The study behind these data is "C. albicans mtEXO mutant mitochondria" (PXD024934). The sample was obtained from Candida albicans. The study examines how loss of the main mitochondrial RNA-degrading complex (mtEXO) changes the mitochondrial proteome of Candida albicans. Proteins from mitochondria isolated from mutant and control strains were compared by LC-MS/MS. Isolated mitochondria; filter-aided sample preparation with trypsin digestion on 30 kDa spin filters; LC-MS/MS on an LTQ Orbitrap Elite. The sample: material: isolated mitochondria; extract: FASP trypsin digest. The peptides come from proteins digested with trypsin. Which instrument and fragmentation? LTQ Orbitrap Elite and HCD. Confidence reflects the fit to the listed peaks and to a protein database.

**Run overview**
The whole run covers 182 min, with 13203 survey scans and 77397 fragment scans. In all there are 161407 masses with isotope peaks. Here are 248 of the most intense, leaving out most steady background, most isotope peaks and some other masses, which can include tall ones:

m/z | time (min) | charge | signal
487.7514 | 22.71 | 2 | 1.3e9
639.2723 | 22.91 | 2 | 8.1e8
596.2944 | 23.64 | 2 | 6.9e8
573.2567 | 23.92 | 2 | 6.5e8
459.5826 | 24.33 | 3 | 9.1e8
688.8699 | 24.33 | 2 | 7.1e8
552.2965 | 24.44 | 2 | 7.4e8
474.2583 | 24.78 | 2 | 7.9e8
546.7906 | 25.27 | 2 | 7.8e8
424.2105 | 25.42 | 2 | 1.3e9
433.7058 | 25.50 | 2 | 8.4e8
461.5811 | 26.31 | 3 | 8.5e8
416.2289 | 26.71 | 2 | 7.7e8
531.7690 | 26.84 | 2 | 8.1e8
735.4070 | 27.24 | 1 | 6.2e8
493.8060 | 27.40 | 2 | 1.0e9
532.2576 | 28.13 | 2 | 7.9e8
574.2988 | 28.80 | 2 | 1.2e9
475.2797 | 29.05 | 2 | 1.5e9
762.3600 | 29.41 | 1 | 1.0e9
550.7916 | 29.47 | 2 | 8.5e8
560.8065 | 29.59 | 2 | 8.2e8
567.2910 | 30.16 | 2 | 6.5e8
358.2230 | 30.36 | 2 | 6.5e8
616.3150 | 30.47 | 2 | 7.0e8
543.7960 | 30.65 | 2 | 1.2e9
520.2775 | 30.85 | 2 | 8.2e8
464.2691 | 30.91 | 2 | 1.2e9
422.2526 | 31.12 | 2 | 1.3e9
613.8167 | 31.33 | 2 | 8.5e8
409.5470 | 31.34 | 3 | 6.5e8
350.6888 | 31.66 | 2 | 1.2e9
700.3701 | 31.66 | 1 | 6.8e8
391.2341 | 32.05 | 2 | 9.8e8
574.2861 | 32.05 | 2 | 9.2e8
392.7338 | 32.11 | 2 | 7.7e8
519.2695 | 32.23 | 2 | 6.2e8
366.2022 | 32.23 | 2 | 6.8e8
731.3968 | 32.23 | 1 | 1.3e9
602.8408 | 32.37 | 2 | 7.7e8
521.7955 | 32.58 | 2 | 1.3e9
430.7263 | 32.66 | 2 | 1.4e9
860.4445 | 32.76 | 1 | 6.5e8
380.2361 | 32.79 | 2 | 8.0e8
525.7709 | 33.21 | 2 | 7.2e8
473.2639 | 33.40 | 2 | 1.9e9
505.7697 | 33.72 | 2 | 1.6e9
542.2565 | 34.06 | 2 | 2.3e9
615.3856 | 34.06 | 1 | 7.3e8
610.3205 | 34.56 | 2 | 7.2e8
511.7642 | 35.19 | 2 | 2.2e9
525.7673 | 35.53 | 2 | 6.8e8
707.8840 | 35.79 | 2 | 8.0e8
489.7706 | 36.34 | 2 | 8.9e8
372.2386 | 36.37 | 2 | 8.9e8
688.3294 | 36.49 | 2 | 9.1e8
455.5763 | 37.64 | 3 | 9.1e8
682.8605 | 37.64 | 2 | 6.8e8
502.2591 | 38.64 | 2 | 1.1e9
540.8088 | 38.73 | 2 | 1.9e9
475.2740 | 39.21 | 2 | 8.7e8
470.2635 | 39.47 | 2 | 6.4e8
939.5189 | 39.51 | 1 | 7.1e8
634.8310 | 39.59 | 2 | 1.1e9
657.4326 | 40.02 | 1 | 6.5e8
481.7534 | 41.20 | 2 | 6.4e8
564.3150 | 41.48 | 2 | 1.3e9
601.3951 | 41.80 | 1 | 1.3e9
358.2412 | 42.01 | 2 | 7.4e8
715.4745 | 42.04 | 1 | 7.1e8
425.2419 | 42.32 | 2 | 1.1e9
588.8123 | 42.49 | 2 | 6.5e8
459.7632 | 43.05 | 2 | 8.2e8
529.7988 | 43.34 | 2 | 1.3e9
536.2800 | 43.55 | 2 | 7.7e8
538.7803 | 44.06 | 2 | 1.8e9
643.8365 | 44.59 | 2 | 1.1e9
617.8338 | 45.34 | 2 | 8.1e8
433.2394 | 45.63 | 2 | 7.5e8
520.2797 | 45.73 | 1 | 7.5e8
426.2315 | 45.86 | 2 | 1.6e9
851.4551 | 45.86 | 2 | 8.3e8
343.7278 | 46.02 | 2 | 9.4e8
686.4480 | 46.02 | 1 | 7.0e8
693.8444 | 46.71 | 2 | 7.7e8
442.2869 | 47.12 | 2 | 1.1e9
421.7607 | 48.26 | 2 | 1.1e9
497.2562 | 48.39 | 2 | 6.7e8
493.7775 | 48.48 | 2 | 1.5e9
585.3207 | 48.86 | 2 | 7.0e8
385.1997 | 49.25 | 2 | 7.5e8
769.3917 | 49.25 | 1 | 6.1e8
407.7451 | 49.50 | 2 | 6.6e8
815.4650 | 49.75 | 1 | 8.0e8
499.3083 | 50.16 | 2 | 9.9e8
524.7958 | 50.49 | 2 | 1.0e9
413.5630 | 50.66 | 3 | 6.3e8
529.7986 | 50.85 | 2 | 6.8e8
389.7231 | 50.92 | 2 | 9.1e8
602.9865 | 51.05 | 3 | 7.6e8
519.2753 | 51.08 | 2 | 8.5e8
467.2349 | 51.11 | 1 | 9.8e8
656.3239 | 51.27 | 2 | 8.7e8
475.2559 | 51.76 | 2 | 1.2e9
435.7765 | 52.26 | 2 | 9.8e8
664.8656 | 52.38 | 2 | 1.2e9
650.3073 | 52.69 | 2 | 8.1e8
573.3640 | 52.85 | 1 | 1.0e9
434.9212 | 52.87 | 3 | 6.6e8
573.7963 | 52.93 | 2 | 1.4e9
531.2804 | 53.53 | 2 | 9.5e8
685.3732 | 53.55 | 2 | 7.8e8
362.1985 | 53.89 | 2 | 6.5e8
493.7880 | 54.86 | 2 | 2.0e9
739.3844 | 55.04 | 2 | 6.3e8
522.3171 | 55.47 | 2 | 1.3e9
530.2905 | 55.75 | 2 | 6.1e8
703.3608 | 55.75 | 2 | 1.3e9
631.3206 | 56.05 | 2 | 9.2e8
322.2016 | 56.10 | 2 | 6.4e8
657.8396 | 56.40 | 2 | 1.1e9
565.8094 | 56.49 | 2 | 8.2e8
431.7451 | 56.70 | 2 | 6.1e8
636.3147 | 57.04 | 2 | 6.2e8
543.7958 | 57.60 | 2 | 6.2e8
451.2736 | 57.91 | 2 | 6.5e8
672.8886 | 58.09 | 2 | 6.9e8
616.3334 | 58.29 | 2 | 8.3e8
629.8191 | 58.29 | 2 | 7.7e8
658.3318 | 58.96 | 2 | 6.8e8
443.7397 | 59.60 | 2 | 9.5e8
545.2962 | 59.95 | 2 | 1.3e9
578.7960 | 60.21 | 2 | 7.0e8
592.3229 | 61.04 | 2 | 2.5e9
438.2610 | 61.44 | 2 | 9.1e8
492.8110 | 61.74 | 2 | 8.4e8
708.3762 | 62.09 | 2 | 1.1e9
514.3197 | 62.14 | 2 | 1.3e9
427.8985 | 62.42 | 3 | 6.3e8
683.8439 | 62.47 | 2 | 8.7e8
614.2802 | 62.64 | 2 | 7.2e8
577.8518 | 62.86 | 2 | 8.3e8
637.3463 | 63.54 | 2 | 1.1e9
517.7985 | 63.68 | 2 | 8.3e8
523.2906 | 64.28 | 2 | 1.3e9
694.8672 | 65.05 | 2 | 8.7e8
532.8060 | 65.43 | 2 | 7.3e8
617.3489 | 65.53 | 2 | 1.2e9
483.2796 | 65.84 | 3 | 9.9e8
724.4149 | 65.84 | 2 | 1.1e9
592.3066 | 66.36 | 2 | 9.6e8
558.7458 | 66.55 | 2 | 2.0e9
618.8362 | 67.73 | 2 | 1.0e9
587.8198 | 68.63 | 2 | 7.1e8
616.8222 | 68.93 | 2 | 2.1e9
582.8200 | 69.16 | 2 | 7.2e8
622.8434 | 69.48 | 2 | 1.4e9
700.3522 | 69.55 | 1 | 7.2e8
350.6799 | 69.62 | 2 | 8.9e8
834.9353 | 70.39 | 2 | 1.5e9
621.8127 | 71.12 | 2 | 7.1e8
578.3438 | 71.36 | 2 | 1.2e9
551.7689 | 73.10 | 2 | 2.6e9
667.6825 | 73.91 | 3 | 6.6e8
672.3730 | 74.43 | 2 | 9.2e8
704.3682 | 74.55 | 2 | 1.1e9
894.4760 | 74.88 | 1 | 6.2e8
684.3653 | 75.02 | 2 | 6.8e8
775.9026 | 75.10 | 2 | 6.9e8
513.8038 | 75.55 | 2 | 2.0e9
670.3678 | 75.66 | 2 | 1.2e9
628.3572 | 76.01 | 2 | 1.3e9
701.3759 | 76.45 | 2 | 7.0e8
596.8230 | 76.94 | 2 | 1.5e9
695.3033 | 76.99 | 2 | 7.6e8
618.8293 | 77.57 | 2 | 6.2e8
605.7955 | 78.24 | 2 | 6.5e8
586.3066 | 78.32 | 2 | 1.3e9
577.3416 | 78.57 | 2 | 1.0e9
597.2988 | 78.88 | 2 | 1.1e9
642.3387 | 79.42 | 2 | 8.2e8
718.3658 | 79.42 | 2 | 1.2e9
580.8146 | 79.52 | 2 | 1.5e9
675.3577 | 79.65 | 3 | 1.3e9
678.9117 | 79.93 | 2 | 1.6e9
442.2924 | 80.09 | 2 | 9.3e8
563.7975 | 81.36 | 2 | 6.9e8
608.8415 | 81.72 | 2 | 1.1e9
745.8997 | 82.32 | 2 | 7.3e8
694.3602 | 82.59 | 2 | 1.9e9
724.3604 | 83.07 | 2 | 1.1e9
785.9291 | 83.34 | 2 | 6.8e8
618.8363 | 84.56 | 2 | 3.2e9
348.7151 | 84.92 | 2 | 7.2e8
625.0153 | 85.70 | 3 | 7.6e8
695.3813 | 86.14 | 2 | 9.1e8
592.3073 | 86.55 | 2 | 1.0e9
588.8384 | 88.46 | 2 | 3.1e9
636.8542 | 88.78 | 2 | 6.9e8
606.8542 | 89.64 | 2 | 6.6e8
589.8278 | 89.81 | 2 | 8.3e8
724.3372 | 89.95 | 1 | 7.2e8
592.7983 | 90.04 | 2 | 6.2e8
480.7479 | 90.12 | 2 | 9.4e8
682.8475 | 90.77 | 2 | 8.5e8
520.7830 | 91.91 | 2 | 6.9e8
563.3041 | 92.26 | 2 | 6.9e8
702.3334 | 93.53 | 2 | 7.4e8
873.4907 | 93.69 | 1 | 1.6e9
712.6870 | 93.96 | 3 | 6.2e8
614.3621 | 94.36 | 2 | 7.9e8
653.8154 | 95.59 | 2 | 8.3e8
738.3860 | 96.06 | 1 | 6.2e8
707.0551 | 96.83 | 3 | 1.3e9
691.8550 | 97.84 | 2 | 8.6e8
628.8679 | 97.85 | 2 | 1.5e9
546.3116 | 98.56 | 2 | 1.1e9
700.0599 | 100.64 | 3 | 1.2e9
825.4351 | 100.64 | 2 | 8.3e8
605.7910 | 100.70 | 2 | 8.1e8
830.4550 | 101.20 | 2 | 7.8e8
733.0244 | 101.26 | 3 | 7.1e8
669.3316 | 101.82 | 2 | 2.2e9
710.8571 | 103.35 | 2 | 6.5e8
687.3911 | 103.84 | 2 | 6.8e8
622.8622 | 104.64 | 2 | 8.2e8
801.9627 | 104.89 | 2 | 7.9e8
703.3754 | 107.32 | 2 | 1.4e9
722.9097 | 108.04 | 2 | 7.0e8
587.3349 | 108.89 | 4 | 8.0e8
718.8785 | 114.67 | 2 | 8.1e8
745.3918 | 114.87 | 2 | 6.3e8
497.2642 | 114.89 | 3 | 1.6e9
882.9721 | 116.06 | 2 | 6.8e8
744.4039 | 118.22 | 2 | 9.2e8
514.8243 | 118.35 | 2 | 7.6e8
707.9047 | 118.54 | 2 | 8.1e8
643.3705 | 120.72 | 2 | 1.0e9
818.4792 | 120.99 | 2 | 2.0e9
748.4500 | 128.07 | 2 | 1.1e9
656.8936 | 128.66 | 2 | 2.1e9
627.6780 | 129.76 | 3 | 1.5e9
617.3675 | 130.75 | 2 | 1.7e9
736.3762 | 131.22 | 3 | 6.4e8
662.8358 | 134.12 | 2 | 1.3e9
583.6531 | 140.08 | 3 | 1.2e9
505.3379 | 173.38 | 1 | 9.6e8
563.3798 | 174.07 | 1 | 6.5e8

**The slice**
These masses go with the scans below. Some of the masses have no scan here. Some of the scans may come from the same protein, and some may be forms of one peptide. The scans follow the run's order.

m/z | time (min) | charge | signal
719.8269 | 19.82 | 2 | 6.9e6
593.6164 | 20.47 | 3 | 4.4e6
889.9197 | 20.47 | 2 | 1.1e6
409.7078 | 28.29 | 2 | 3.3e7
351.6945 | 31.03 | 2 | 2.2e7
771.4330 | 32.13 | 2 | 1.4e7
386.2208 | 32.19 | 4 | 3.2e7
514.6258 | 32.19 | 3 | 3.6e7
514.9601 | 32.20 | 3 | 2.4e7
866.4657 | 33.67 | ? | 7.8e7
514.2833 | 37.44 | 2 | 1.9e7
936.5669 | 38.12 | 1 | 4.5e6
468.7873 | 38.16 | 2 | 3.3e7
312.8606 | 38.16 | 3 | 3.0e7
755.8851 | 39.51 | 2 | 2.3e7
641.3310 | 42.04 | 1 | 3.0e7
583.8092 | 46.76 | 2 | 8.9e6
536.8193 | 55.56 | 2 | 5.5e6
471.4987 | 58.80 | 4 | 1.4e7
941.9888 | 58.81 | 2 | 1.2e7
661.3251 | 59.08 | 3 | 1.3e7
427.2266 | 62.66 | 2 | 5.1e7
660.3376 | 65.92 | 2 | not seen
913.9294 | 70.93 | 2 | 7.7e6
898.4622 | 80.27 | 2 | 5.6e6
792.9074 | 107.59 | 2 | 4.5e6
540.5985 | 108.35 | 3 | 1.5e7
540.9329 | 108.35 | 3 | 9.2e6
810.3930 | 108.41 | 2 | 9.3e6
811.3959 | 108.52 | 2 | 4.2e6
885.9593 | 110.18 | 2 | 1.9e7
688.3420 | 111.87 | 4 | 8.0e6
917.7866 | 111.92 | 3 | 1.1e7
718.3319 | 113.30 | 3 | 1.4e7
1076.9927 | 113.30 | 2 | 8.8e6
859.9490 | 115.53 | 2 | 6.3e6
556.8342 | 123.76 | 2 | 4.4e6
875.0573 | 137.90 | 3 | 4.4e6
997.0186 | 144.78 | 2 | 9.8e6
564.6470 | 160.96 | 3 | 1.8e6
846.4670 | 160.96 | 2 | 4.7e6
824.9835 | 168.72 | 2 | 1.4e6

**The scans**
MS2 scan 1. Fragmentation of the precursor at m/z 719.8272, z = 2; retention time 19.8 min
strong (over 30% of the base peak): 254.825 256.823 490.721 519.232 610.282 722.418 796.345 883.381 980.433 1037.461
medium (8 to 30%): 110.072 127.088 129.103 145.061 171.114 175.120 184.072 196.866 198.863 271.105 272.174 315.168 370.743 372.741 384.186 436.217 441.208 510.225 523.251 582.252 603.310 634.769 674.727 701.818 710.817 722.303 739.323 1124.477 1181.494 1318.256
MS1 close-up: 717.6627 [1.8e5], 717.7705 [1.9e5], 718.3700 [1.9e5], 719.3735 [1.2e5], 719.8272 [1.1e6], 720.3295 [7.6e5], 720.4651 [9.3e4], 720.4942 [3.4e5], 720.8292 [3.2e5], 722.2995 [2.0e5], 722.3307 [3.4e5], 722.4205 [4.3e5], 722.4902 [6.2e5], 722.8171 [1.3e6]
Likeliest peptide: LGSGSGPSGESSSSSR
Confidence in the match: 0.99
Fragment annotation: y1 at 175.120 | y4 at 436.217 | y5 at 523.251 | y6 at 610.282 | y7 at 739.323 | y8 at 796.345 | y9 at 883.381 | y10 at 980.433 | y10 2+ at 490.721 | y11 at 1037.461 | y11 2+ at 519.232 | y12 at 1124.477 | y13 at 1181.494 | y14 2+ at 634.769 | b2 at 171.114 | b4 at 315.168 | y7-NH3 at 722.303 | y11-H2O 2+ at 510.225 | y13-H2O 2+ at 582.252 | b5-H2O at 384.186 | b6-H2O at 441.208 | precursor-H2O 2+ at 710.817 | internal GS at 145.061

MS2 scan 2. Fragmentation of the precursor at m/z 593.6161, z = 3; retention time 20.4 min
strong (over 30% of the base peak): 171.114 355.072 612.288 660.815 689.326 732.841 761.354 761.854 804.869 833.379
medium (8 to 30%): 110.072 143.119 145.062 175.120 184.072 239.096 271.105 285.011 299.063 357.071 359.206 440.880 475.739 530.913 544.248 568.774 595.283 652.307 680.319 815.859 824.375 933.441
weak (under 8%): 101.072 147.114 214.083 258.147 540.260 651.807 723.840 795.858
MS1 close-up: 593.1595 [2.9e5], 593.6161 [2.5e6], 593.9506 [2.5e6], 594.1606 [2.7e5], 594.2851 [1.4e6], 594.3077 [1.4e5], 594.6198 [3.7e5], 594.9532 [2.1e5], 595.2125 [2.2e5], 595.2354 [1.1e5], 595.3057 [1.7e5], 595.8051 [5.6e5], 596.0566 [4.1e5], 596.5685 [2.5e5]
Against scan 1, the neutral mass is about 340.19 Da heavier. Shared peaks include that scan's b2 and y1. Moved by the same mass, divided by the ion's charge: scan 1's y10 2+ to 660.815 (y13 2+ here), y11 2+ to 689.326 (y14 2+ here), y14 2+ to 804.869 (y17 2+ here).
Likeliest peptide: LGSGSGPSGESSSSSRPSR
Confidence in the match: 0.99
Fragment annotation: y1 at 175.120 | y3 at 359.206 | y9 2+ at 475.739 | y10 2+ at 540.260 | y11 2+ at 568.774 | y12 2+ at 612.288 | y13 2+ at 660.815 | y14 2+ at 689.326 | y15 2+ at 732.841 | y16 2+ at 761.354 | y17 2+ at 804.869 | y18 2+ at 833.379 | b2 at 171.114 | b3 at 258.147 | y9-NH3 at 933.441 | y13-H2O 2+ at 651.807 | y13-NH3 2+ at 652.307 | y14-H2O 2+ at 680.319 | y15-H2O 2+ at 723.840 | y17-H2O 2+ at 795.858 | y18-H2O 2+ at 824.375 | a2 at 143.119 | internal GS at 145.062 | y16 2+ isotope at 761.854

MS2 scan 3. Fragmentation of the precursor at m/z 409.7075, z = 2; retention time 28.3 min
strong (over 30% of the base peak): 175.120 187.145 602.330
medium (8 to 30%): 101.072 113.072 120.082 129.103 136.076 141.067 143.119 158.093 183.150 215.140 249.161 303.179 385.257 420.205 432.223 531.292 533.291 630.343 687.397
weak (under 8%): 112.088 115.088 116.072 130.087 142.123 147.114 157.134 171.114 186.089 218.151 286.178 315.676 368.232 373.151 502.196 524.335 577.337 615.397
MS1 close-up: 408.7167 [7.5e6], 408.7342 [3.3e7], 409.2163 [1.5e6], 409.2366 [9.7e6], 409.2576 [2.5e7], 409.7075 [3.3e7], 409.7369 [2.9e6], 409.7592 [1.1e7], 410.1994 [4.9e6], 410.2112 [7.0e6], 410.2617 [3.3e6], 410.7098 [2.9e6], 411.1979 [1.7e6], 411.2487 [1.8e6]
Likeliest peptide: M(ox)EPQVAK
Confidence in the match: 0.90
Fragment annotation: y1 at 147.114 | y2 at 218.151 | b4 at 502.196 | y1-H2O at 129.103 | y1-NH3 at 130.087 | imm. Q at 101.072
Probably mixed in: TLAVEGAR [z=2] - y1 at 175.120 | b2 at 215.140 | b3 at 286.178 | y3 at 303.179 | y4 at 432.223 | y5 at 531.292 | y6 at 602.330

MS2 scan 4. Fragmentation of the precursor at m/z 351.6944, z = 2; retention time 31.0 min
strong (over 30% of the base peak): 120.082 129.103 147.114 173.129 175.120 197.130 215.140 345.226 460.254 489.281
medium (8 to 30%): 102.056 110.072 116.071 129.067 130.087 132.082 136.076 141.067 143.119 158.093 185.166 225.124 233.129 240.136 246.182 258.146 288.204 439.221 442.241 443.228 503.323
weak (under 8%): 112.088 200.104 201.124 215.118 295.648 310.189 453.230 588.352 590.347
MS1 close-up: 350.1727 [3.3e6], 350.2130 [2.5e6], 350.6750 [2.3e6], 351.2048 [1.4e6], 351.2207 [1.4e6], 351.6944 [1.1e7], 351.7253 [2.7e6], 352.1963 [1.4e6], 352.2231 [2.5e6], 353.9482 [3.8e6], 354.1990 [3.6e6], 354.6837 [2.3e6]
Likeliest peptide: unidentified

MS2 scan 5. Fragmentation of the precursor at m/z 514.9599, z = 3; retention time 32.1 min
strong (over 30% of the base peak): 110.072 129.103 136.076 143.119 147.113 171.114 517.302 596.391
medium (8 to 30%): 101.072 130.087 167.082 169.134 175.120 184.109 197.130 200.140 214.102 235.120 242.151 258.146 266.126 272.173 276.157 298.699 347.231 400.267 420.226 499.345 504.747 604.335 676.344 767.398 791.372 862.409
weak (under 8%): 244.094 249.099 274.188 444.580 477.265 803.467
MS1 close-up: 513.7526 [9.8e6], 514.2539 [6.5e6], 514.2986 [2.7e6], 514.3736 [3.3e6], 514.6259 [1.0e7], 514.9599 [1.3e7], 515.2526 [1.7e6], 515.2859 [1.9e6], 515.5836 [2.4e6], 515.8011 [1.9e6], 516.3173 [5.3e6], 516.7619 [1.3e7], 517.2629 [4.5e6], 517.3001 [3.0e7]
Likeliest peptide: LPHQINQDPVKPR isolated at M+1
Confidence in the match: 0.90
Fragment annotation: y1 at 175.120 | y2 at 272.173 | y3 at 400.267 | y5 at 596.391 | y5 2+ at 298.699 | y8 2+ at 477.265 | y11 3+ at 444.580 | imm. Q at 101.072 | imm. H at 110.072

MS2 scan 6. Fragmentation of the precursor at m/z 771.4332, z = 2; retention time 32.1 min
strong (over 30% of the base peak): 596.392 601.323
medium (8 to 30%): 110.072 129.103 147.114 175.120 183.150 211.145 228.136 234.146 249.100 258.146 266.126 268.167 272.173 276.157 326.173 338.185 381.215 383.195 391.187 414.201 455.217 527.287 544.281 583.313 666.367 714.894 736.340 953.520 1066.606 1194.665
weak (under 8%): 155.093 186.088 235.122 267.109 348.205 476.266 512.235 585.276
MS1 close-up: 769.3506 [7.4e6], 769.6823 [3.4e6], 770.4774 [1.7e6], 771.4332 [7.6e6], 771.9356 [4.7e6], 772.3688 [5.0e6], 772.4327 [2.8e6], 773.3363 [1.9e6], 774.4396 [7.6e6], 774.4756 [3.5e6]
Likeliest peptide: LPHQINQDPVKPR
Confidence in the match: 0.99
Fragment annotation: y1 at 175.120 | y2 at 272.173 | y5 at 596.392 | y8 at 953.520 | y9 at 1066.606 | y10 at 1194.665 | y11 2+ at 666.367 | y12 2+ at 714.894 | b2 at 211.145 | b3 at 348.205 | b4 at 476.266 | a2 at 183.150 | imm. H at 110.072

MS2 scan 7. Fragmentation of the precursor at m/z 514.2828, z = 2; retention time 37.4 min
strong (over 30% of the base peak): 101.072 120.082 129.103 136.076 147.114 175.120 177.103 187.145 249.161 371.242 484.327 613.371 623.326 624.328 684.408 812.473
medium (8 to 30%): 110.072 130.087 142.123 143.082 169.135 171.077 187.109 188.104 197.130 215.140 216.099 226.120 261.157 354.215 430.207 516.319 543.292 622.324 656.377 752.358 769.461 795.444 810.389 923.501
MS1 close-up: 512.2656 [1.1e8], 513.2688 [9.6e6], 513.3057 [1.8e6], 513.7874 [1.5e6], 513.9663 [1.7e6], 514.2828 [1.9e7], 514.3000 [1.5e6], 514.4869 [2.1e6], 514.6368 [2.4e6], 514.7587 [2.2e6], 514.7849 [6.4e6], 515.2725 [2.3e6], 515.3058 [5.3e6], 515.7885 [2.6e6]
Likeliest peptide: NTQAELPVR
Confidence in the match: 0.99
Fragment annotation: y1 at 175.120 | y3 at 371.242 | y4 at 484.327 | y5 at 613.371 | y6 at 684.408 | y7 at 812.473 | b2 at 216.099 | y3-NH3 at 354.215 | y7-NH3 at 795.444 | a2 at 188.104 | imm. Q at 101.072

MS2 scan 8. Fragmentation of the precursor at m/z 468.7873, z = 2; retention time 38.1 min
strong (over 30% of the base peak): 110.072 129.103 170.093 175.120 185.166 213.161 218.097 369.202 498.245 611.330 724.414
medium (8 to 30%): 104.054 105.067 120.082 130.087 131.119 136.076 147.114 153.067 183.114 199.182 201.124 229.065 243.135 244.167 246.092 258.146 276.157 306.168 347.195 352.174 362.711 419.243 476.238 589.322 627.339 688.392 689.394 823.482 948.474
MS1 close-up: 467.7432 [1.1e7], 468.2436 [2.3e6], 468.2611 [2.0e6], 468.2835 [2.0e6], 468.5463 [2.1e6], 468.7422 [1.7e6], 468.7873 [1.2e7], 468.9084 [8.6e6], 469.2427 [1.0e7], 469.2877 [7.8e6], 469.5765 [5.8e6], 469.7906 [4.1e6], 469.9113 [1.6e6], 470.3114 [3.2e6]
Likeliest peptide: IVLLEHGR
Confidence in the match: 0.99
Fragment annotation: y1 at 175.120 | y3 at 369.202 | y4 at 498.245 | y5 at 611.330 | y5 2+ at 306.168 | y6 at 724.414 | y6 2+ at 362.711 | y7 at 823.482 | b2 at 213.161 | y3-NH3 at 352.174 | a2 at 185.166 | internal LE at 243.135 | imm. H at 110.072
Probably mixed in: NMVLEAEK [z=2] - y1 at 147.114 | b2 at 246.092 | y2 at 276.157 | y3 at 347.195 | y4 at 476.238 | y5 at 589.322 | y6 at 688.392

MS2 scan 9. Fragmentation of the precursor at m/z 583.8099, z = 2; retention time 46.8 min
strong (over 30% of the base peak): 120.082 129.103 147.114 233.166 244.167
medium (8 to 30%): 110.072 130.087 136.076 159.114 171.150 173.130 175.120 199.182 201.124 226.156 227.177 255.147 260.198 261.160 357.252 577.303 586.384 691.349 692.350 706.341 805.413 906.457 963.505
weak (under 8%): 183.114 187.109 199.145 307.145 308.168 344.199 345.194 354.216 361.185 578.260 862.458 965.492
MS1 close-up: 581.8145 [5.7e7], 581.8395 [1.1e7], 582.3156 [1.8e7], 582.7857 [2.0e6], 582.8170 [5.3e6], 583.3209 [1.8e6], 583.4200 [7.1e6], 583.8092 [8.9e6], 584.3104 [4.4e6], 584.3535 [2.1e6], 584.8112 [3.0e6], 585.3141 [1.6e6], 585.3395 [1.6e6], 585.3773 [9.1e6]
Likeliest peptide: LFTVESTQNK
Confidence in the match: 0.99
Fragment annotation: y1 at 147.114 | y5 at 577.303 | y6 at 706.341 | y7 at 805.413 | b2 at 261.160 | b8 at 906.457 | y1-H2O at 129.103 | y1-NH3 at 130.087 | b3-H2O at 344.199 | a2 at 233.166 | imm. F at 120.082

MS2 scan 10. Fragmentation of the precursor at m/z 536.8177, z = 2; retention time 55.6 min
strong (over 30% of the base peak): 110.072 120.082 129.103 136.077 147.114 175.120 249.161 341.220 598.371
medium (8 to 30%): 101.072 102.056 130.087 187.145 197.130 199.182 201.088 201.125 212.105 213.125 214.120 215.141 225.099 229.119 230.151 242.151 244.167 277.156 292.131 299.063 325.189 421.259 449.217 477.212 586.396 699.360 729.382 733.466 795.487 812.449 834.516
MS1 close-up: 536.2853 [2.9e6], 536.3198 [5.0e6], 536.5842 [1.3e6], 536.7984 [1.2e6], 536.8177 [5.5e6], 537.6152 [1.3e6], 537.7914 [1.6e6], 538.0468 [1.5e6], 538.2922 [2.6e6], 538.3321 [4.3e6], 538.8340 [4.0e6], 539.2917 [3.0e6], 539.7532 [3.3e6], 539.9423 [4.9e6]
Likeliest peptide: IYVNVAAPPK isolated at M+1
Confidence in the match: 0.99
Fragment annotation: y1 at 147.114 | y2 at 244.167 | y3 at 341.220 | y5 2+ at 242.151 | b2 at 277.156 | y1-H2O at 129.103 | y1-NH3 at 130.087 | a2 at 249.161 | imm. Y at 136.077

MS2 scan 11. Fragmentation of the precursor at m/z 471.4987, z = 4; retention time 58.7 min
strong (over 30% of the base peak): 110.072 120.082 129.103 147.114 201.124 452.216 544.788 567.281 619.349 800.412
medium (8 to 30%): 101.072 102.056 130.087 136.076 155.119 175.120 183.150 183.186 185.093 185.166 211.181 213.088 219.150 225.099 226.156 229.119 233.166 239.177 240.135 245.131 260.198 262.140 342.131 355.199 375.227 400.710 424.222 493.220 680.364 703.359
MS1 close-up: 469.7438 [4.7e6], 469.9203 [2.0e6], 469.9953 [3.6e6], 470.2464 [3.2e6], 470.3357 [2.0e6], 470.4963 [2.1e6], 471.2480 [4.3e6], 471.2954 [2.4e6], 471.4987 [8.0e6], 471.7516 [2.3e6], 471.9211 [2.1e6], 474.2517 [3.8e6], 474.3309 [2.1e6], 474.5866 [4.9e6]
Likeliest peptide: KPEDPINPDEKPFLDK isolated at M+1
Confidence in the match: 0.98
Fragment annotation: y1 at 147.114 | y2 at 262.140 | y3 at 375.227 | y5 at 619.349 | y9 2+ at 544.788 | b2 at 226.156 | b3 at 355.199 | b5 at 567.281 | b6 at 680.364 | y1-H2O at 129.103 | y1-NH3 at 130.087 | b4-H2O at 452.216 | internal DP-CO at 185.093 | internal LD-CO at 201.124 | internal DP at 213.088 | internal LD at 229.119 | internal PF at 245.131 | internal PED at 342.131 | imm. E at 102.056 | imm. F at 120.082

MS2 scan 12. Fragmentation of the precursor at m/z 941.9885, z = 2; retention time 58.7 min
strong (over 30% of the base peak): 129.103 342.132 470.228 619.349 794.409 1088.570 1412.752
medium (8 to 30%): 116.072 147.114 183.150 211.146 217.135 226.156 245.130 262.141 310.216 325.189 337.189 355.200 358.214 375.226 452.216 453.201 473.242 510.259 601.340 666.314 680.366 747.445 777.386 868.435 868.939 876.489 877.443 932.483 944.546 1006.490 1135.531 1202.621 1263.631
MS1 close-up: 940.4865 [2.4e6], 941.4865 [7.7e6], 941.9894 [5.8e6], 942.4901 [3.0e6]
Likeliest peptide: KPEDPINPDEKPFLDK isolated at M+1
Confidence in the match: 0.99
Fragment annotation: y1 at 147.114 | y2 at 262.141 | y3 at 375.226 | y5 at 619.349 | y6 at 747.445 | y7 at 876.489 | y9 at 1088.570 | y10 at 1202.621 | y12 at 1412.752 | y15 2+ at 877.443 | b2 at 226.156 | b3 at 355.200 | b4 at 470.228 | b6 at 680.366 | b7 at 794.409 | b9 at 1006.490 | b10 at 1135.531 | b11 at 1263.631 | b15 2+ at 868.435 | y1-H2O at 129.103 | y5-H2O at 601.340 | b3-H2O at 337.189 | b4-H2O at 452.216 | b4-NH3 at 453.201 | b7-NH3 at 777.386 | precursor-H2O 2+ at 932.483 | internal PI-CO at 183.150 | internal PI at 211.146 | internal PF-CO at 217.135 | internal PF at 245.130 | internal PIN at 325.189 | internal PED at 342.132 | internal PFL at 358.214 | internal PFLD at 473.242 | internal PEDPIN at 666.314 | b15 2+ isotope at 868.939

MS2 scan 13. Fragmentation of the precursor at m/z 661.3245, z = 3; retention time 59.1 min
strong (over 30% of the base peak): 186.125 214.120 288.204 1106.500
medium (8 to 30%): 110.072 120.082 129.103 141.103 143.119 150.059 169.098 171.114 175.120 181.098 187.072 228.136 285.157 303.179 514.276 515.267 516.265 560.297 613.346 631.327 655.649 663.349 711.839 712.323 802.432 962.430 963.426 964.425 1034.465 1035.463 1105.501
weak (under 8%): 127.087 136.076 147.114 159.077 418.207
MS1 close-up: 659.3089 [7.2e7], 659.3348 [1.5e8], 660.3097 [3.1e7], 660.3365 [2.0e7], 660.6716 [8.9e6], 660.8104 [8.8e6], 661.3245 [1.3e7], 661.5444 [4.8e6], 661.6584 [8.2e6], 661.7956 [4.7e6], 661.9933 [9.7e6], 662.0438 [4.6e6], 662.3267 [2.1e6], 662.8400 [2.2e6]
Likeliest peptide: RGGEDREPAPELDWGAAR
Confidence in the match: 0.60
Not ruled out: something else 0.40
Fragment annotation: y1 at 175.120 | y5 at 560.297 | b13 2+ at 711.839 | precursor-NH3 3+ at 655.649

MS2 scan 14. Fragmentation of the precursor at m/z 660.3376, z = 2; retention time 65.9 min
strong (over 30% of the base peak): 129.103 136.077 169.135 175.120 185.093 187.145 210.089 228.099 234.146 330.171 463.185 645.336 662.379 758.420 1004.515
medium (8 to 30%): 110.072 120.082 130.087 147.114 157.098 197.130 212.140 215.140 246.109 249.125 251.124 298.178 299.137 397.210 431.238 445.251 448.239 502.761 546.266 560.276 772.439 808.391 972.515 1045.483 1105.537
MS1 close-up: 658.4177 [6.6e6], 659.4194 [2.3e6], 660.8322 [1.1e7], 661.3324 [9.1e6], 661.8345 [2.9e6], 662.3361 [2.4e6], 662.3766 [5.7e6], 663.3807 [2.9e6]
Likeliest peptide: LTSDMILDQQR
Confidence in the match: 0.99
Fragment annotation: y1 at 175.120 | y3 at 431.238 | y4 at 546.266 | y6 at 772.439 | y9 at 1105.537 | b2 at 215.140 | b2-H2O at 197.130 | a2 at 187.145

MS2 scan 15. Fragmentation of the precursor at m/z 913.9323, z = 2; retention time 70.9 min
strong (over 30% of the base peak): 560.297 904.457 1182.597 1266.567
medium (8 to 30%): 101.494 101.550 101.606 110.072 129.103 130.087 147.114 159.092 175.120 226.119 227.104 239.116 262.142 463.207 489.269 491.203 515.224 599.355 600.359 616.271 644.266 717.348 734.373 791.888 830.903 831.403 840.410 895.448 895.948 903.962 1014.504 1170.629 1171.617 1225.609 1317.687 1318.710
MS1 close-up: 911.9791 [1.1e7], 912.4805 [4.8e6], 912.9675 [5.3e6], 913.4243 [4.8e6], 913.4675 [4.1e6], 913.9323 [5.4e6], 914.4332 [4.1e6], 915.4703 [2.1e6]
Likeliest peptide: GGEDREPAPELDWGAAR isolated at M+1
Confidence in the match: 0.90
Fragment annotation: y1 at 175.120 | y5 at 560.297 | y9 at 1014.504 | y11 at 1182.597 | y13 2+ at 734.373 | y14 2+ at 791.888 | b5 at 515.224 | b6 at 644.266 | b12 at 1266.567 | a6 at 616.271 | imm. W at 159.092

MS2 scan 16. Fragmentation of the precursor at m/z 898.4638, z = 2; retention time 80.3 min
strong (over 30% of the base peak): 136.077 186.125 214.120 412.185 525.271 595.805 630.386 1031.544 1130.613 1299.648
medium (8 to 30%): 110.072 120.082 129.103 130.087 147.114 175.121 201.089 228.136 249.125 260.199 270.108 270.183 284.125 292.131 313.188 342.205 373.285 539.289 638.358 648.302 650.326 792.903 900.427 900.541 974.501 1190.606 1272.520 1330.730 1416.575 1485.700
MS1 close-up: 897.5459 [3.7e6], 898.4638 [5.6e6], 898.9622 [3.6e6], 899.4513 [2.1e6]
Likeliest peptide: GSYGTSLVGTQDPSSVIK
Confidence in the match: 0.90
Fragment annotation: y1 at 147.114 | y2 at 260.199 | y6 at 630.386 | y10 at 1031.544 | y11 at 1130.613 | y13 at 1330.730 | y1-H2O at 129.103 | y1-NH3 at 130.087 | b7-H2O at 648.302 | internal LVG at 270.183 | imm. Y at 136.077

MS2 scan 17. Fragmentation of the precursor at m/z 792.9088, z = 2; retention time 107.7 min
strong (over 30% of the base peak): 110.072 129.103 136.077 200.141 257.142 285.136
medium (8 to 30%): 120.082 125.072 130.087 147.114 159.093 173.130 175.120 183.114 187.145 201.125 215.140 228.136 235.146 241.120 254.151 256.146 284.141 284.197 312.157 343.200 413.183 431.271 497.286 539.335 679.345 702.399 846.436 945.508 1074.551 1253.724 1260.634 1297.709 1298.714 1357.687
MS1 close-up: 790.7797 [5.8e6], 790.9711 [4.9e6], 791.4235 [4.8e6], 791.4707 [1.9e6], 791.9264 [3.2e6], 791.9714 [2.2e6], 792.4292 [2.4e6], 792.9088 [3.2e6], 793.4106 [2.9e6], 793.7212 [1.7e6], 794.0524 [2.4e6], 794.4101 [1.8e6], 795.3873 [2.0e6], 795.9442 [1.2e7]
Likeliest peptide: NLPWEVEESNVIR
Confidence in the match: 0.99
Fragment annotation: y1 at 175.120 | y7 at 846.436 | y8 at 945.508 | y9 at 1074.551 | y10 at 1260.634 | y11 at 1357.687 | y11 2+ at 679.345 | b2 at 228.136 | a2 at 200.141 | internal PWE at 413.183 | imm. W at 159.093

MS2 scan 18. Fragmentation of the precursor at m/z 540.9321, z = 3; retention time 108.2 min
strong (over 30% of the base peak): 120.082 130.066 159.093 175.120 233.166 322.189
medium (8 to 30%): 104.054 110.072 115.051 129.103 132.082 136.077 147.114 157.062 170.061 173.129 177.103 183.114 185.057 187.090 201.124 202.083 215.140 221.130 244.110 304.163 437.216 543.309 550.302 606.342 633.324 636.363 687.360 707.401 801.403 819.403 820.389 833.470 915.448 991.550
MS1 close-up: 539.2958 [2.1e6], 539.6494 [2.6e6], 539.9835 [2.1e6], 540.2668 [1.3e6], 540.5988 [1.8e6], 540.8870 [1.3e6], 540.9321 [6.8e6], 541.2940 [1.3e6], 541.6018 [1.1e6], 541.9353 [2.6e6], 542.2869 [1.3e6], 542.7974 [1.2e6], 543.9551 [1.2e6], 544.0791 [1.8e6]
Likeliest peptide: SNWGFINNHLDFR isolated at M+1
Confidence in the match: 0.99
Fragment annotation: y1 at 175.120 | y2 at 322.189 | y3 at 437.216 | y4 at 550.302 | y5 at 687.360 | y6 at 801.403 | y7 at 915.448 | b2 at 202.083 | b2-NH3 at 185.057 | internal WG at 244.110 | imm. H at 110.072 | imm. F at 120.082 | imm. W at 159.093

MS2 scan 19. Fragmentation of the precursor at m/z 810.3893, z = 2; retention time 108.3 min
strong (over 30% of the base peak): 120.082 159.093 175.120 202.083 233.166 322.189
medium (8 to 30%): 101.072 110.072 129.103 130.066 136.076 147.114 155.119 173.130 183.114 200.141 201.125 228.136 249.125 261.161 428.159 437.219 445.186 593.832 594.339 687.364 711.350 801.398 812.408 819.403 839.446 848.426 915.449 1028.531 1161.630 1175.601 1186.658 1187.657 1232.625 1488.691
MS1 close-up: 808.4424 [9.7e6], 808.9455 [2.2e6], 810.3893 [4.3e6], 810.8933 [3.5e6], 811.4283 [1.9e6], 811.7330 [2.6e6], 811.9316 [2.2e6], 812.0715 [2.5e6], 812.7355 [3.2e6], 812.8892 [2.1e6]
Likeliest peptide: SNWGFINNHLDFR
Confidence in the match: 0.90
Fragment annotation: y1 at 175.120 | y2 at 322.189 | y3 at 437.219 | y5 at 687.364 | y6 at 801.398 | y7 at 915.449 | y8 at 1028.531 | y9 at 1175.601 | y10 at 1232.625 | b2 at 202.083 | b4 at 445.186 | b4-NH3 at 428.159 | internal IN-CO at 200.141 | internal IN at 228.136 | internal FI-CO at 233.166 | internal FI at 261.161 | imm. H at 110.072 | imm. F at 120.082 | imm. W at 159.093

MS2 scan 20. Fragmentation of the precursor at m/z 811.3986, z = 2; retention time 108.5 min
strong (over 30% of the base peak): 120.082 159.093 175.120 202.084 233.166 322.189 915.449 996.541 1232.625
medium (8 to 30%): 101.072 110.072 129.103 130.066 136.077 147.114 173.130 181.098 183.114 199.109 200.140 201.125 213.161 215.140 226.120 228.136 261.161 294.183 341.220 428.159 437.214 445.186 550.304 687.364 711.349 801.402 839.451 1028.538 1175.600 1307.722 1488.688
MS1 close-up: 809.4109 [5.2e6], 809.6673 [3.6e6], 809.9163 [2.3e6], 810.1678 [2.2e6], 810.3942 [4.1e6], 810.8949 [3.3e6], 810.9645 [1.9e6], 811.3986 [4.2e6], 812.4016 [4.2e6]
Likeliest peptide: SNWGFINNHLDFR isolated at M+2
Confidence in the match: 0.99
Fragment annotation: y1 at 175.120 | y2 at 322.189 | y3 at 437.214 | y4 at 550.304 | y5 at 687.364 | y6 at 801.402 | y7 at 915.449 | y8 at 1028.538 | y9 at 1175.600 | y10 at 1232.625 | b2 at 202.084 | b4 at 445.186 | b4-NH3 at 428.159 | internal IN-CO at 200.140 | internal IN at 228.136 | internal FI-CO at 233.166 | internal FI at 261.161 | imm. H at 110.072 | imm. F at 120.082 | imm. W at 159.093

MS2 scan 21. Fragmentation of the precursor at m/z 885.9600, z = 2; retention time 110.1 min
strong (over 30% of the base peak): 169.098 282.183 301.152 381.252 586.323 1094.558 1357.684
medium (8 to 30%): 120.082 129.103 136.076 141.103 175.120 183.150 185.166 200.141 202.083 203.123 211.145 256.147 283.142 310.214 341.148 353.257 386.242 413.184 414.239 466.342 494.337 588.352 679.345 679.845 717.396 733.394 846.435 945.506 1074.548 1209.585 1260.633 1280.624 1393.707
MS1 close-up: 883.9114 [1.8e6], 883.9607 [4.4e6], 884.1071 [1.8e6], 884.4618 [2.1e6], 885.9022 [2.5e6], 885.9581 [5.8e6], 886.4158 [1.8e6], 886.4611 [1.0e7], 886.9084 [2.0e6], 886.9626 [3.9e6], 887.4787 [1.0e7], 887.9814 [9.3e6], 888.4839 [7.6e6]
Compared with scan 17, this peptide measures about 186.10 Da heavier. Shared peaks include that scan's y1, y7, y8, y9, y10, y11 and y11 2+. Shifted by that mass: that scan's b2 to 414.239 (b4 here).
Likeliest peptide: VSNLPWEVEESNVIR
Confidence in the match: 0.99
Fragment annotation: y1 at 175.120 | y5 at 588.352 | y6 at 717.396 | y7 at 846.435 | y8 at 945.506 | y9 at 1074.548 | y10 at 1260.633 | y11 at 1357.684 | y11 2+ at 679.345 | b3 at 301.152 | b4 at 414.239 | b2-H2O at 169.098 | b3-H2O at 283.142 | a4 at 386.242 | internal LP-CO at 183.150 | internal SN at 202.083 | internal LP at 211.145 | internal PWE at 413.184 | y11 2+ isotope at 679.845

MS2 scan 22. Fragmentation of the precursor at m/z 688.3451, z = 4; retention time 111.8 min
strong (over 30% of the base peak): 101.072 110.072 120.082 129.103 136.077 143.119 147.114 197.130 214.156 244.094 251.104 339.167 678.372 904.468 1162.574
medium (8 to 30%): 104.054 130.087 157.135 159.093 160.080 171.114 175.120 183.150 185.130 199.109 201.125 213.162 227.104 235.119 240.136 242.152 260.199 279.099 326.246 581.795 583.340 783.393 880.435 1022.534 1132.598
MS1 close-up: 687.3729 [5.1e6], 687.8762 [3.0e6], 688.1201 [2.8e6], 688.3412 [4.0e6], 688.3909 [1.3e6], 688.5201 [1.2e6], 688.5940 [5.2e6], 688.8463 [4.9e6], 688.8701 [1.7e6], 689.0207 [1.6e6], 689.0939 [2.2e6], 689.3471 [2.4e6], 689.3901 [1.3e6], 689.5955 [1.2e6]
Likeliest peptide: GIQDIPEPHSIYHTPWNNESLFR
Confidence in the match: 0.55
Not ruled out: PEKTTAFGTSEPAAPC(cam)GNEGLFEVLK 0.05; something else 0.40
The fragments do not clearly separate these candidates.
Fragment annotation under the best match: y1 at 175.120 | y9 at 1162.574 | y9 2+ at 581.795 | b2 at 171.114 | a2 at 143.119 | imm. Q at 101.072 | imm. H at 110.072 | imm. F at 120.082 | imm. Y at 136.077 | imm. W at 159.093

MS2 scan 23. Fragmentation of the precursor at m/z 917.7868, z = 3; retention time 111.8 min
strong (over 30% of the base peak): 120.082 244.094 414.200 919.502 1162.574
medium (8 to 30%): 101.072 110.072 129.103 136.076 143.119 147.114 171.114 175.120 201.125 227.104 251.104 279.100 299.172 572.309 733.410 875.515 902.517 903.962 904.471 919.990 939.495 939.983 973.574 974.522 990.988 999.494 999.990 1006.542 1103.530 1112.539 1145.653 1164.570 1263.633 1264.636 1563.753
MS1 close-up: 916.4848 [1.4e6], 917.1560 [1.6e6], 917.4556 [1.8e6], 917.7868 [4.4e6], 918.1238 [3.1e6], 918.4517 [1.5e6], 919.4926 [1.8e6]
Likeliest peptide: GIQDIPEPHSIYHTPWNNESLFR isolated at M+1
Confidence in the match: 0.90
Fragment annotation: y1 at 175.120 | y9 at 1162.574 | y10 at 1263.633 | y12 at 1563.753 | y16 2+ at 999.494 | y18 2+ at 1112.539 | b2 at 171.114 | b3 at 299.172 | b4 at 414.200 | y16-NH3 2+ at 990.988 | y18-H2O 2+ at 1103.530 | a2 at 143.119 | imm. Q at 101.072 | imm. H at 110.072 | imm. F at 120.082 | imm. Y at 136.076 | y16 2+ isotope at 999.990 | y10 isotope at 1264.636

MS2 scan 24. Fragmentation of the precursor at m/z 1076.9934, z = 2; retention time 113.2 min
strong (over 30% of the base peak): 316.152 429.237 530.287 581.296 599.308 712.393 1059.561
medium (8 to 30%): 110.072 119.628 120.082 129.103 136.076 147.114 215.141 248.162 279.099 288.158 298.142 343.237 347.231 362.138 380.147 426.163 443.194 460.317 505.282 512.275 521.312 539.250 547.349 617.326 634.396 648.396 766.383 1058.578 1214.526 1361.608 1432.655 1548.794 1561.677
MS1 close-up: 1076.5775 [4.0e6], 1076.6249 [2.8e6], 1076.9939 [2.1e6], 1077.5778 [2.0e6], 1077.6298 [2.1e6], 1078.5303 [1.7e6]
Likeliest peptide: YDTIVEAFGLC(cam)C(cam)HEDPVK
Confidence in the match: 0.90
Fragment annotation: y1 at 147.114 | y3 at 343.237 | y10 at 1214.526 | y11 at 1361.608 | y12 at 1432.655 | y13 at 1561.677 | b2 at 279.099 | b3 at 380.147 | y1-H2O at 129.103 | b3-H2O at 362.138 | imm. H at 110.072 | imm. F at 120.082 | imm. Y at 136.076

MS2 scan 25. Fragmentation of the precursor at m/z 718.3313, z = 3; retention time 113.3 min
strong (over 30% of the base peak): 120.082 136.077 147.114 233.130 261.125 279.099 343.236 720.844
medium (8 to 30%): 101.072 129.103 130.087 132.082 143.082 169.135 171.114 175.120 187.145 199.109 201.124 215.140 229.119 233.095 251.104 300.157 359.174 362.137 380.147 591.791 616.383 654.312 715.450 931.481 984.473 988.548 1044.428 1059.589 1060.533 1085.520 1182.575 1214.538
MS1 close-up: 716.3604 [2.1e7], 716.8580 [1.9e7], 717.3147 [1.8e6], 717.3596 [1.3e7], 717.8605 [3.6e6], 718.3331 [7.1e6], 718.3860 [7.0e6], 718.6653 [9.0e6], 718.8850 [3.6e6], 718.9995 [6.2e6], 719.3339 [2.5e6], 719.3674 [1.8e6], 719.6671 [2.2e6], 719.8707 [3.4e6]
Same neutral mass as scan 24, at another charge and at about the same time. Shared peaks include that scan's b2, b3, y1, y3 and y10.
Likeliest peptide: YDTIVEAFGLC(cam)C(cam)HEDPVK
Confidence in the match: 0.90
Fragment annotation: y1 at 147.114 | y3 at 343.236 | y8 at 1044.428 | y10 at 1214.538 | b2 at 279.099 | b3 at 380.147 | y1-H2O at 129.103 | y1-NH3 at 130.087 | b3-H2O at 362.137 | a2 at 251.104 | internal VEA at 300.157 | imm. F at 120.082 | imm. Y at 136.077

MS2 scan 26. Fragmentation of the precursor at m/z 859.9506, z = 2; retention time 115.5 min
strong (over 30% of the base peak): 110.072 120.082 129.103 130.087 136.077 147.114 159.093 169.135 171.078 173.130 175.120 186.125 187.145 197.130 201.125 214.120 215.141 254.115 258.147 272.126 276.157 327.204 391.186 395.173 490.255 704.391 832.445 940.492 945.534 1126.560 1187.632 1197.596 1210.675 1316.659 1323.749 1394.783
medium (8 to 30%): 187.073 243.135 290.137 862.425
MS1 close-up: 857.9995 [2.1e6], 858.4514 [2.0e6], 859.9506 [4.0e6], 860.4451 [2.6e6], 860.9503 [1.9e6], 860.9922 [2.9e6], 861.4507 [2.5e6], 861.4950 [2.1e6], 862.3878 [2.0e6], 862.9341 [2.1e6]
Likeliest peptide: STTLENQIQTIVDEK
Confidence in the match: 0.99
Fragment annotation: y1 at 147.114 | y2 at 276.157 | y3 at 391.186 | y4 at 490.255 | y6 at 704.391 | y7 at 832.445 | y8 at 945.534 | y10 at 1187.632 | b3 at 290.137 | y1-H2O at 129.103 | y1-NH3 at 130.087 | y2-H2O at 258.147 | b2-H2O at 171.078 | b3-H2O at 272.126

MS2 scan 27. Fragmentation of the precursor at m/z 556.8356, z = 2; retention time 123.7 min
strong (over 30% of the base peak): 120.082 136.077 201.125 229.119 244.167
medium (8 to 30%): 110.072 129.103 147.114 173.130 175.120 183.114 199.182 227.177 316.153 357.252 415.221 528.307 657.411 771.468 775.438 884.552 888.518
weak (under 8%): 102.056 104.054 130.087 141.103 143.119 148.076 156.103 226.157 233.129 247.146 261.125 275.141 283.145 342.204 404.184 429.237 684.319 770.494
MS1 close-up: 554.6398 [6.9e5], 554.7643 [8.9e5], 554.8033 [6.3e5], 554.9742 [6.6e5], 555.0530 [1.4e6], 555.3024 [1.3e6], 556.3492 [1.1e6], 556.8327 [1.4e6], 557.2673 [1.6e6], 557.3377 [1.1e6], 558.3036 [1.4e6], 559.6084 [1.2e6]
Likeliest peptide: DIISDIVLPK
Confidence in the match: 0.99
Fragment annotation: y1 at 147.114 | y2 at 244.167 | y3 at 357.252 | y7 at 771.468 | y8 at 884.552 | b2 at 229.119 | b3 at 342.204 | b4 at 429.237 | y1-H2O at 129.103 | y1-NH3 at 130.087 | y2-H2O at 226.157 | a2 at 201.125 | internal II-CO at 199.182 | internal II at 227.177 | internal ISD at 316.153 | internal SDIV at 415.221

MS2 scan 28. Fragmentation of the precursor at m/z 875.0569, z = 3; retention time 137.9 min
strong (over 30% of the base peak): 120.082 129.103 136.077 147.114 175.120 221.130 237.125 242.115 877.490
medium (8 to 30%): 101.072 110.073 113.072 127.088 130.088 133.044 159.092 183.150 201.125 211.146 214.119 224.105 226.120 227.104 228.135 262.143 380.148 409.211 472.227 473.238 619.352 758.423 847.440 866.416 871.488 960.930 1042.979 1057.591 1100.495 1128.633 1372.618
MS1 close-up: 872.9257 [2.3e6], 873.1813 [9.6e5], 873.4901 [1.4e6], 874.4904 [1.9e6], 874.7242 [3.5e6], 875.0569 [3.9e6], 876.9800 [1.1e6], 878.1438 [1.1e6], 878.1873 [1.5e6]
Likeliest peptide: GTTYDYGASWFHDC(cam)LNNPLFDK isolated at M+2
Confidence in the match: 0.90
Fragment annotation: y1 at 147.114 | y2 at 262.143 | y3 at 409.211 | y5 at 619.352 | y7 at 847.440 | y11 at 1372.618 | y16 2+ at 960.930 | y1-H2O at 129.103 | y1-NH3 at 130.088 | b3-H2O at 242.115 | internal PL-CO at 183.150 | internal PL at 211.146 | internal LN at 228.135 | internal TYD at 380.148 | imm. H at 110.073 | imm. F at 120.082 | imm. C(cam) at 133.044 | imm. Y at 136.077 | imm. W at 159.092

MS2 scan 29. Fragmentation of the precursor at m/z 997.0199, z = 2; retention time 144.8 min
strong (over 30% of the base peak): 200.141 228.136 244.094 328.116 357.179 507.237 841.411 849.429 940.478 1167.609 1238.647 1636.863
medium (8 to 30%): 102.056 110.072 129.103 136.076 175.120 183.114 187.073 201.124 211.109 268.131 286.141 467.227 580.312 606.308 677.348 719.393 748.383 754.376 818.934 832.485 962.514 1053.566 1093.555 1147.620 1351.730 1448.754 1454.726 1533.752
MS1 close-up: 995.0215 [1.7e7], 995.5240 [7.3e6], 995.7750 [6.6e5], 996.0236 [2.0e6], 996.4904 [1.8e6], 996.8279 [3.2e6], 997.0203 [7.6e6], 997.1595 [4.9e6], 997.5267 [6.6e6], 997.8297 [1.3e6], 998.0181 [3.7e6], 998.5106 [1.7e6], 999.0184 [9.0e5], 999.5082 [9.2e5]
Likeliest peptide: NIEPSTLANLVSSSLYER
Confidence in the match: 0.99
Fragment annotation: y1 at 175.120 | y3 at 467.227 | y4 at 580.312 | y6 at 754.376 | y7 at 841.411 | y10 at 1167.609 | y11 at 1238.647 | y12 at 1351.730 | y15 at 1636.863 | y15 2+ at 818.934 | b2 at 228.136 | b3 at 357.179 | b9 at 940.478 | b10 at 1053.566 | b2-NH3 at 211.109 | a2 at 200.141 | internal SL-H2O at 183.114 | internal SL at 201.124 | internal PST-H2O at 268.131 | internal PST at 286.141 | imm. E at 102.056 | imm. Y at 136.076

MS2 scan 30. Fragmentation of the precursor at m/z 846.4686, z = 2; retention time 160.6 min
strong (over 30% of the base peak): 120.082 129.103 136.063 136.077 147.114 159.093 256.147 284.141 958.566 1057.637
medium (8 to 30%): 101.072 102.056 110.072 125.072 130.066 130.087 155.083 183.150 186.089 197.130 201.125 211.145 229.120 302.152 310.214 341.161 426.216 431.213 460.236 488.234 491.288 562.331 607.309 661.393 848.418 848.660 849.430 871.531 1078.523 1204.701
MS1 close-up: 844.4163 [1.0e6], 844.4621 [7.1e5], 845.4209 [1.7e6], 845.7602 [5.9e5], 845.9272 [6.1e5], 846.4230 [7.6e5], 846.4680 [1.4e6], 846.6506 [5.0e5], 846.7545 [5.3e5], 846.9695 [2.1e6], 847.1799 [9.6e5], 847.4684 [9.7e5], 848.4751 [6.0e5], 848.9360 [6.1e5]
Likeliest peptide: FGPWFVSPIVAGLSSK
Confidence in the match: 0.99
Fragment annotation: y1 at 147.114 | y5 at 491.288 | y7 at 661.393 | y9 at 871.531 | y10 at 958.566 | y11 at 1057.637 | y12 at 1204.701 | b3 at 302.152 | b4 at 488.234 | y1-H2O at 129.103 | y1-NH3 at 130.087 | b3-H2O at 284.141 | a4 at 460.236 | internal GP at 155.083 | internal PI-CO at 183.150 | internal LS at 201.125 | internal PI at 211.145 | internal PIV at 310.214 | internal GPW at 341.161 | internal PWF at 431.213 | imm. F at 120.082 | imm. W at 159.093

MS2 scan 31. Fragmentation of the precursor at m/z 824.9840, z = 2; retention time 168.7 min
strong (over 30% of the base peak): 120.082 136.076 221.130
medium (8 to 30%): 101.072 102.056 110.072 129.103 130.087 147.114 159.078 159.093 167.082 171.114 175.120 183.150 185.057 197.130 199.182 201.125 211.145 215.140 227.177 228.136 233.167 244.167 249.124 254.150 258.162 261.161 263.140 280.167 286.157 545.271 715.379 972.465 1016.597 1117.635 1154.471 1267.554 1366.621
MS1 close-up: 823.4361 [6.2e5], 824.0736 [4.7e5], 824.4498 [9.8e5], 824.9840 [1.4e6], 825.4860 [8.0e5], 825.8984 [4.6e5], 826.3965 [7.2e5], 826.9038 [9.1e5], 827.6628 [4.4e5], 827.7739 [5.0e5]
Likeliest peptide: TFLGLTGLATDVISLK
Confidence in the match: 0.90
Fragment annotation: y1 at 147.114 | y10 at 1016.597 | y11 at 1117.635 | b2 at 249.124 | y1-H2O at 129.103 | y1-NH3 at 130.087 | a2 at 221.130 | imm. F at 120.082

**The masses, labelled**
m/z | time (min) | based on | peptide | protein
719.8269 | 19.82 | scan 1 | LGSGSGPSGESSSSSR | TIF3
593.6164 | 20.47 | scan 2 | LGSGSGPSGESSSSSRPSR | TIF3
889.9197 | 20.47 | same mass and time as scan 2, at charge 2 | LGSGSGPSGESSSSSRPSR | TIF3
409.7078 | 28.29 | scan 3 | M(ox)EPQVAK | rRNA-processing arch domain family protein (A0A8H6F0L2)
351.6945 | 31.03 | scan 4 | no label | -
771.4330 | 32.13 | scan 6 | LPHQINQDPVKPR | Uncharacterized protein (Q59P99)
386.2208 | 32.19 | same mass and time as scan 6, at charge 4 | LPHQINQDPVKPR | Uncharacterized protein (Q59P99)
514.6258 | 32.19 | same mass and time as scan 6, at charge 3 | LPHQINQDPVKPR | Uncharacterized protein (Q59P99)
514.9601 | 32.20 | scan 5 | LPHQINQDPVKPR isolated at M+1 | Uncharacterized protein (Q59P99)
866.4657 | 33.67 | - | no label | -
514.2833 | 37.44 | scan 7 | NTQAELPVR | TIF3
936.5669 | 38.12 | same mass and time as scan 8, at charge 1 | IVLLEHGR | RNA methyltransferase (A0A1D8PLX3)
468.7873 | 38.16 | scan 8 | IVLLEHGR | RNA methyltransferase (A0A1D8PLX3)
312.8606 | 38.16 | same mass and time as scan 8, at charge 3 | IVLLEHGR | RNA methyltransferase (A0A1D8PLX3)
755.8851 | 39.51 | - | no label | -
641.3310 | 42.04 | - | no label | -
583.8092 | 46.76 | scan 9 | LFTVESTQNK | Polyamine oxidase (Q5AMQ8)
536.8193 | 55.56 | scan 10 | IYVNVAAPPK isolated at M+1 | TIF3
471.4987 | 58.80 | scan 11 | KPEDPINPDEKPFLDK isolated at M+1 | RNA methyltransferase (A0A1D8PLX3)
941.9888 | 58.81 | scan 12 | KPEDPINPDEKPFLDK isolated at M+1 | RNA methyltransferase (A0A1D8PLX3)
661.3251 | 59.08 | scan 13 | RGGEDREPAPELDWGAAR (uncertain) | TIF3, if the peptide is right
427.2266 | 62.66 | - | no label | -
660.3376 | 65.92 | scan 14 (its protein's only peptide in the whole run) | LTSDMILDQQR | Protein NBA1 (A0A1D8PNL5) (rests on one peptide)
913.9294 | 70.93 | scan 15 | GGEDREPAPELDWGAAR isolated at M+1 | TIF3
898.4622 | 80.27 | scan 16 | GSYGTSLVGTQDPSSVIK | Polyamine oxidase (Q5AMQ8)
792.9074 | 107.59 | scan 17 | NLPWEVEESNVIR | TIF3
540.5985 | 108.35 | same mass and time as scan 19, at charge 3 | SNWGFINNHLDFR | RNA methyltransferase (A0A1D8PLX3)
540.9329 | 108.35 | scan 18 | SNWGFINNHLDFR isolated at M+1 | RNA methyltransferase (A0A1D8PLX3)
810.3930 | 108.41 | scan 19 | SNWGFINNHLDFR | RNA methyltransferase (A0A1D8PLX3)
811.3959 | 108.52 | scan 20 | SNWGFINNHLDFR isolated at M+2 | RNA methyltransferase (A0A1D8PLX3)
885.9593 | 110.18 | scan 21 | VSNLPWEVEESNVIR | TIF3
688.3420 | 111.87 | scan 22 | GIQDIPEPHSIYHTPWNNESLFR (uncertain) | Polyamine oxidase (Q5AMQ8), if the peptide is right
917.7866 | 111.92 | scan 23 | GIQDIPEPHSIYHTPWNNESLFR isolated at M+1 | Polyamine oxidase (Q5AMQ8)
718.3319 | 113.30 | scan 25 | YDTIVEAFGLC(cam)C(cam)HEDPVK | RNA methyltransferase (A0A1D8PLX3)
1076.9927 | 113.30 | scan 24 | YDTIVEAFGLC(cam)C(cam)HEDPVK | RNA methyltransferase (A0A1D8PLX3)
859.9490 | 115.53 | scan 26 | STTLENQIQTIVDEK | Uncharacterized protein (Q59P99)
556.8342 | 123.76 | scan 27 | DIISDIVLPK | TIF3
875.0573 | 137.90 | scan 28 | GTTYDYGASWFHDC(cam)LNNPLFDK isolated at M+2 | Polyamine oxidase (Q5AMQ8)
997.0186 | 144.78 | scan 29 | NIEPSTLANLVSSSLYER | rRNA-processing arch domain family protein (A0A8H6F0L2)
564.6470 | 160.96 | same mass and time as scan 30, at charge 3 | FGPWFVSPIVAGLSSK | rRNA-processing arch domain family protein (A0A8H6F0L2)
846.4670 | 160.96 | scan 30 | FGPWFVSPIVAGLSSK | rRNA-processing arch domain family protein (A0A8H6F0L2)
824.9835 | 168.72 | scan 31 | TFLGLTGLATDVISLK | a variant or close relative of rRNA-processing arch domain family protein (A0A8H6F0L2)

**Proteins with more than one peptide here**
- Scans 1, 2, 7, 10, 15, 17, 21 and 27: 8 peptides of Tif3p (TIF3, A0A1D8PPQ1). These scans cover residues 101-115, 125-134, 171-180, 197-213, 228-246 and 289-297 of its 455 residues. Scan 13 may belong here too.
- Scans 3, 29, 30 and 31: 4 peptides of rRNA-processing arch domain family protein (FOB64_006524, A0A8H6F0L2) or of its close relatives.
- Scans 5, 6 and 26: 2 peptides of Uncharacterized protein (CAALFM_C404300CA, Q59P99). These scans cover residues 21-33 and 75-89 of its 111 residues.
- Scans 8, 11, 12, 18, 19, 20, 24 and 25: 4 peptides of RNA methyltransferase (CAALFM_C403780CA, A0A1D8PLX3). These scans cover residues 320-337, 352-372 and 417-432 of its 444 residues.
- Scans 9, 16, 23 and 28: 4 peptides of Polyamine oxidase (CAALFM_C402040WA, Q5AMQ8). These scans cover residues 43-74 and 384-424 of its 477 residues. Scan 22 may belong here too.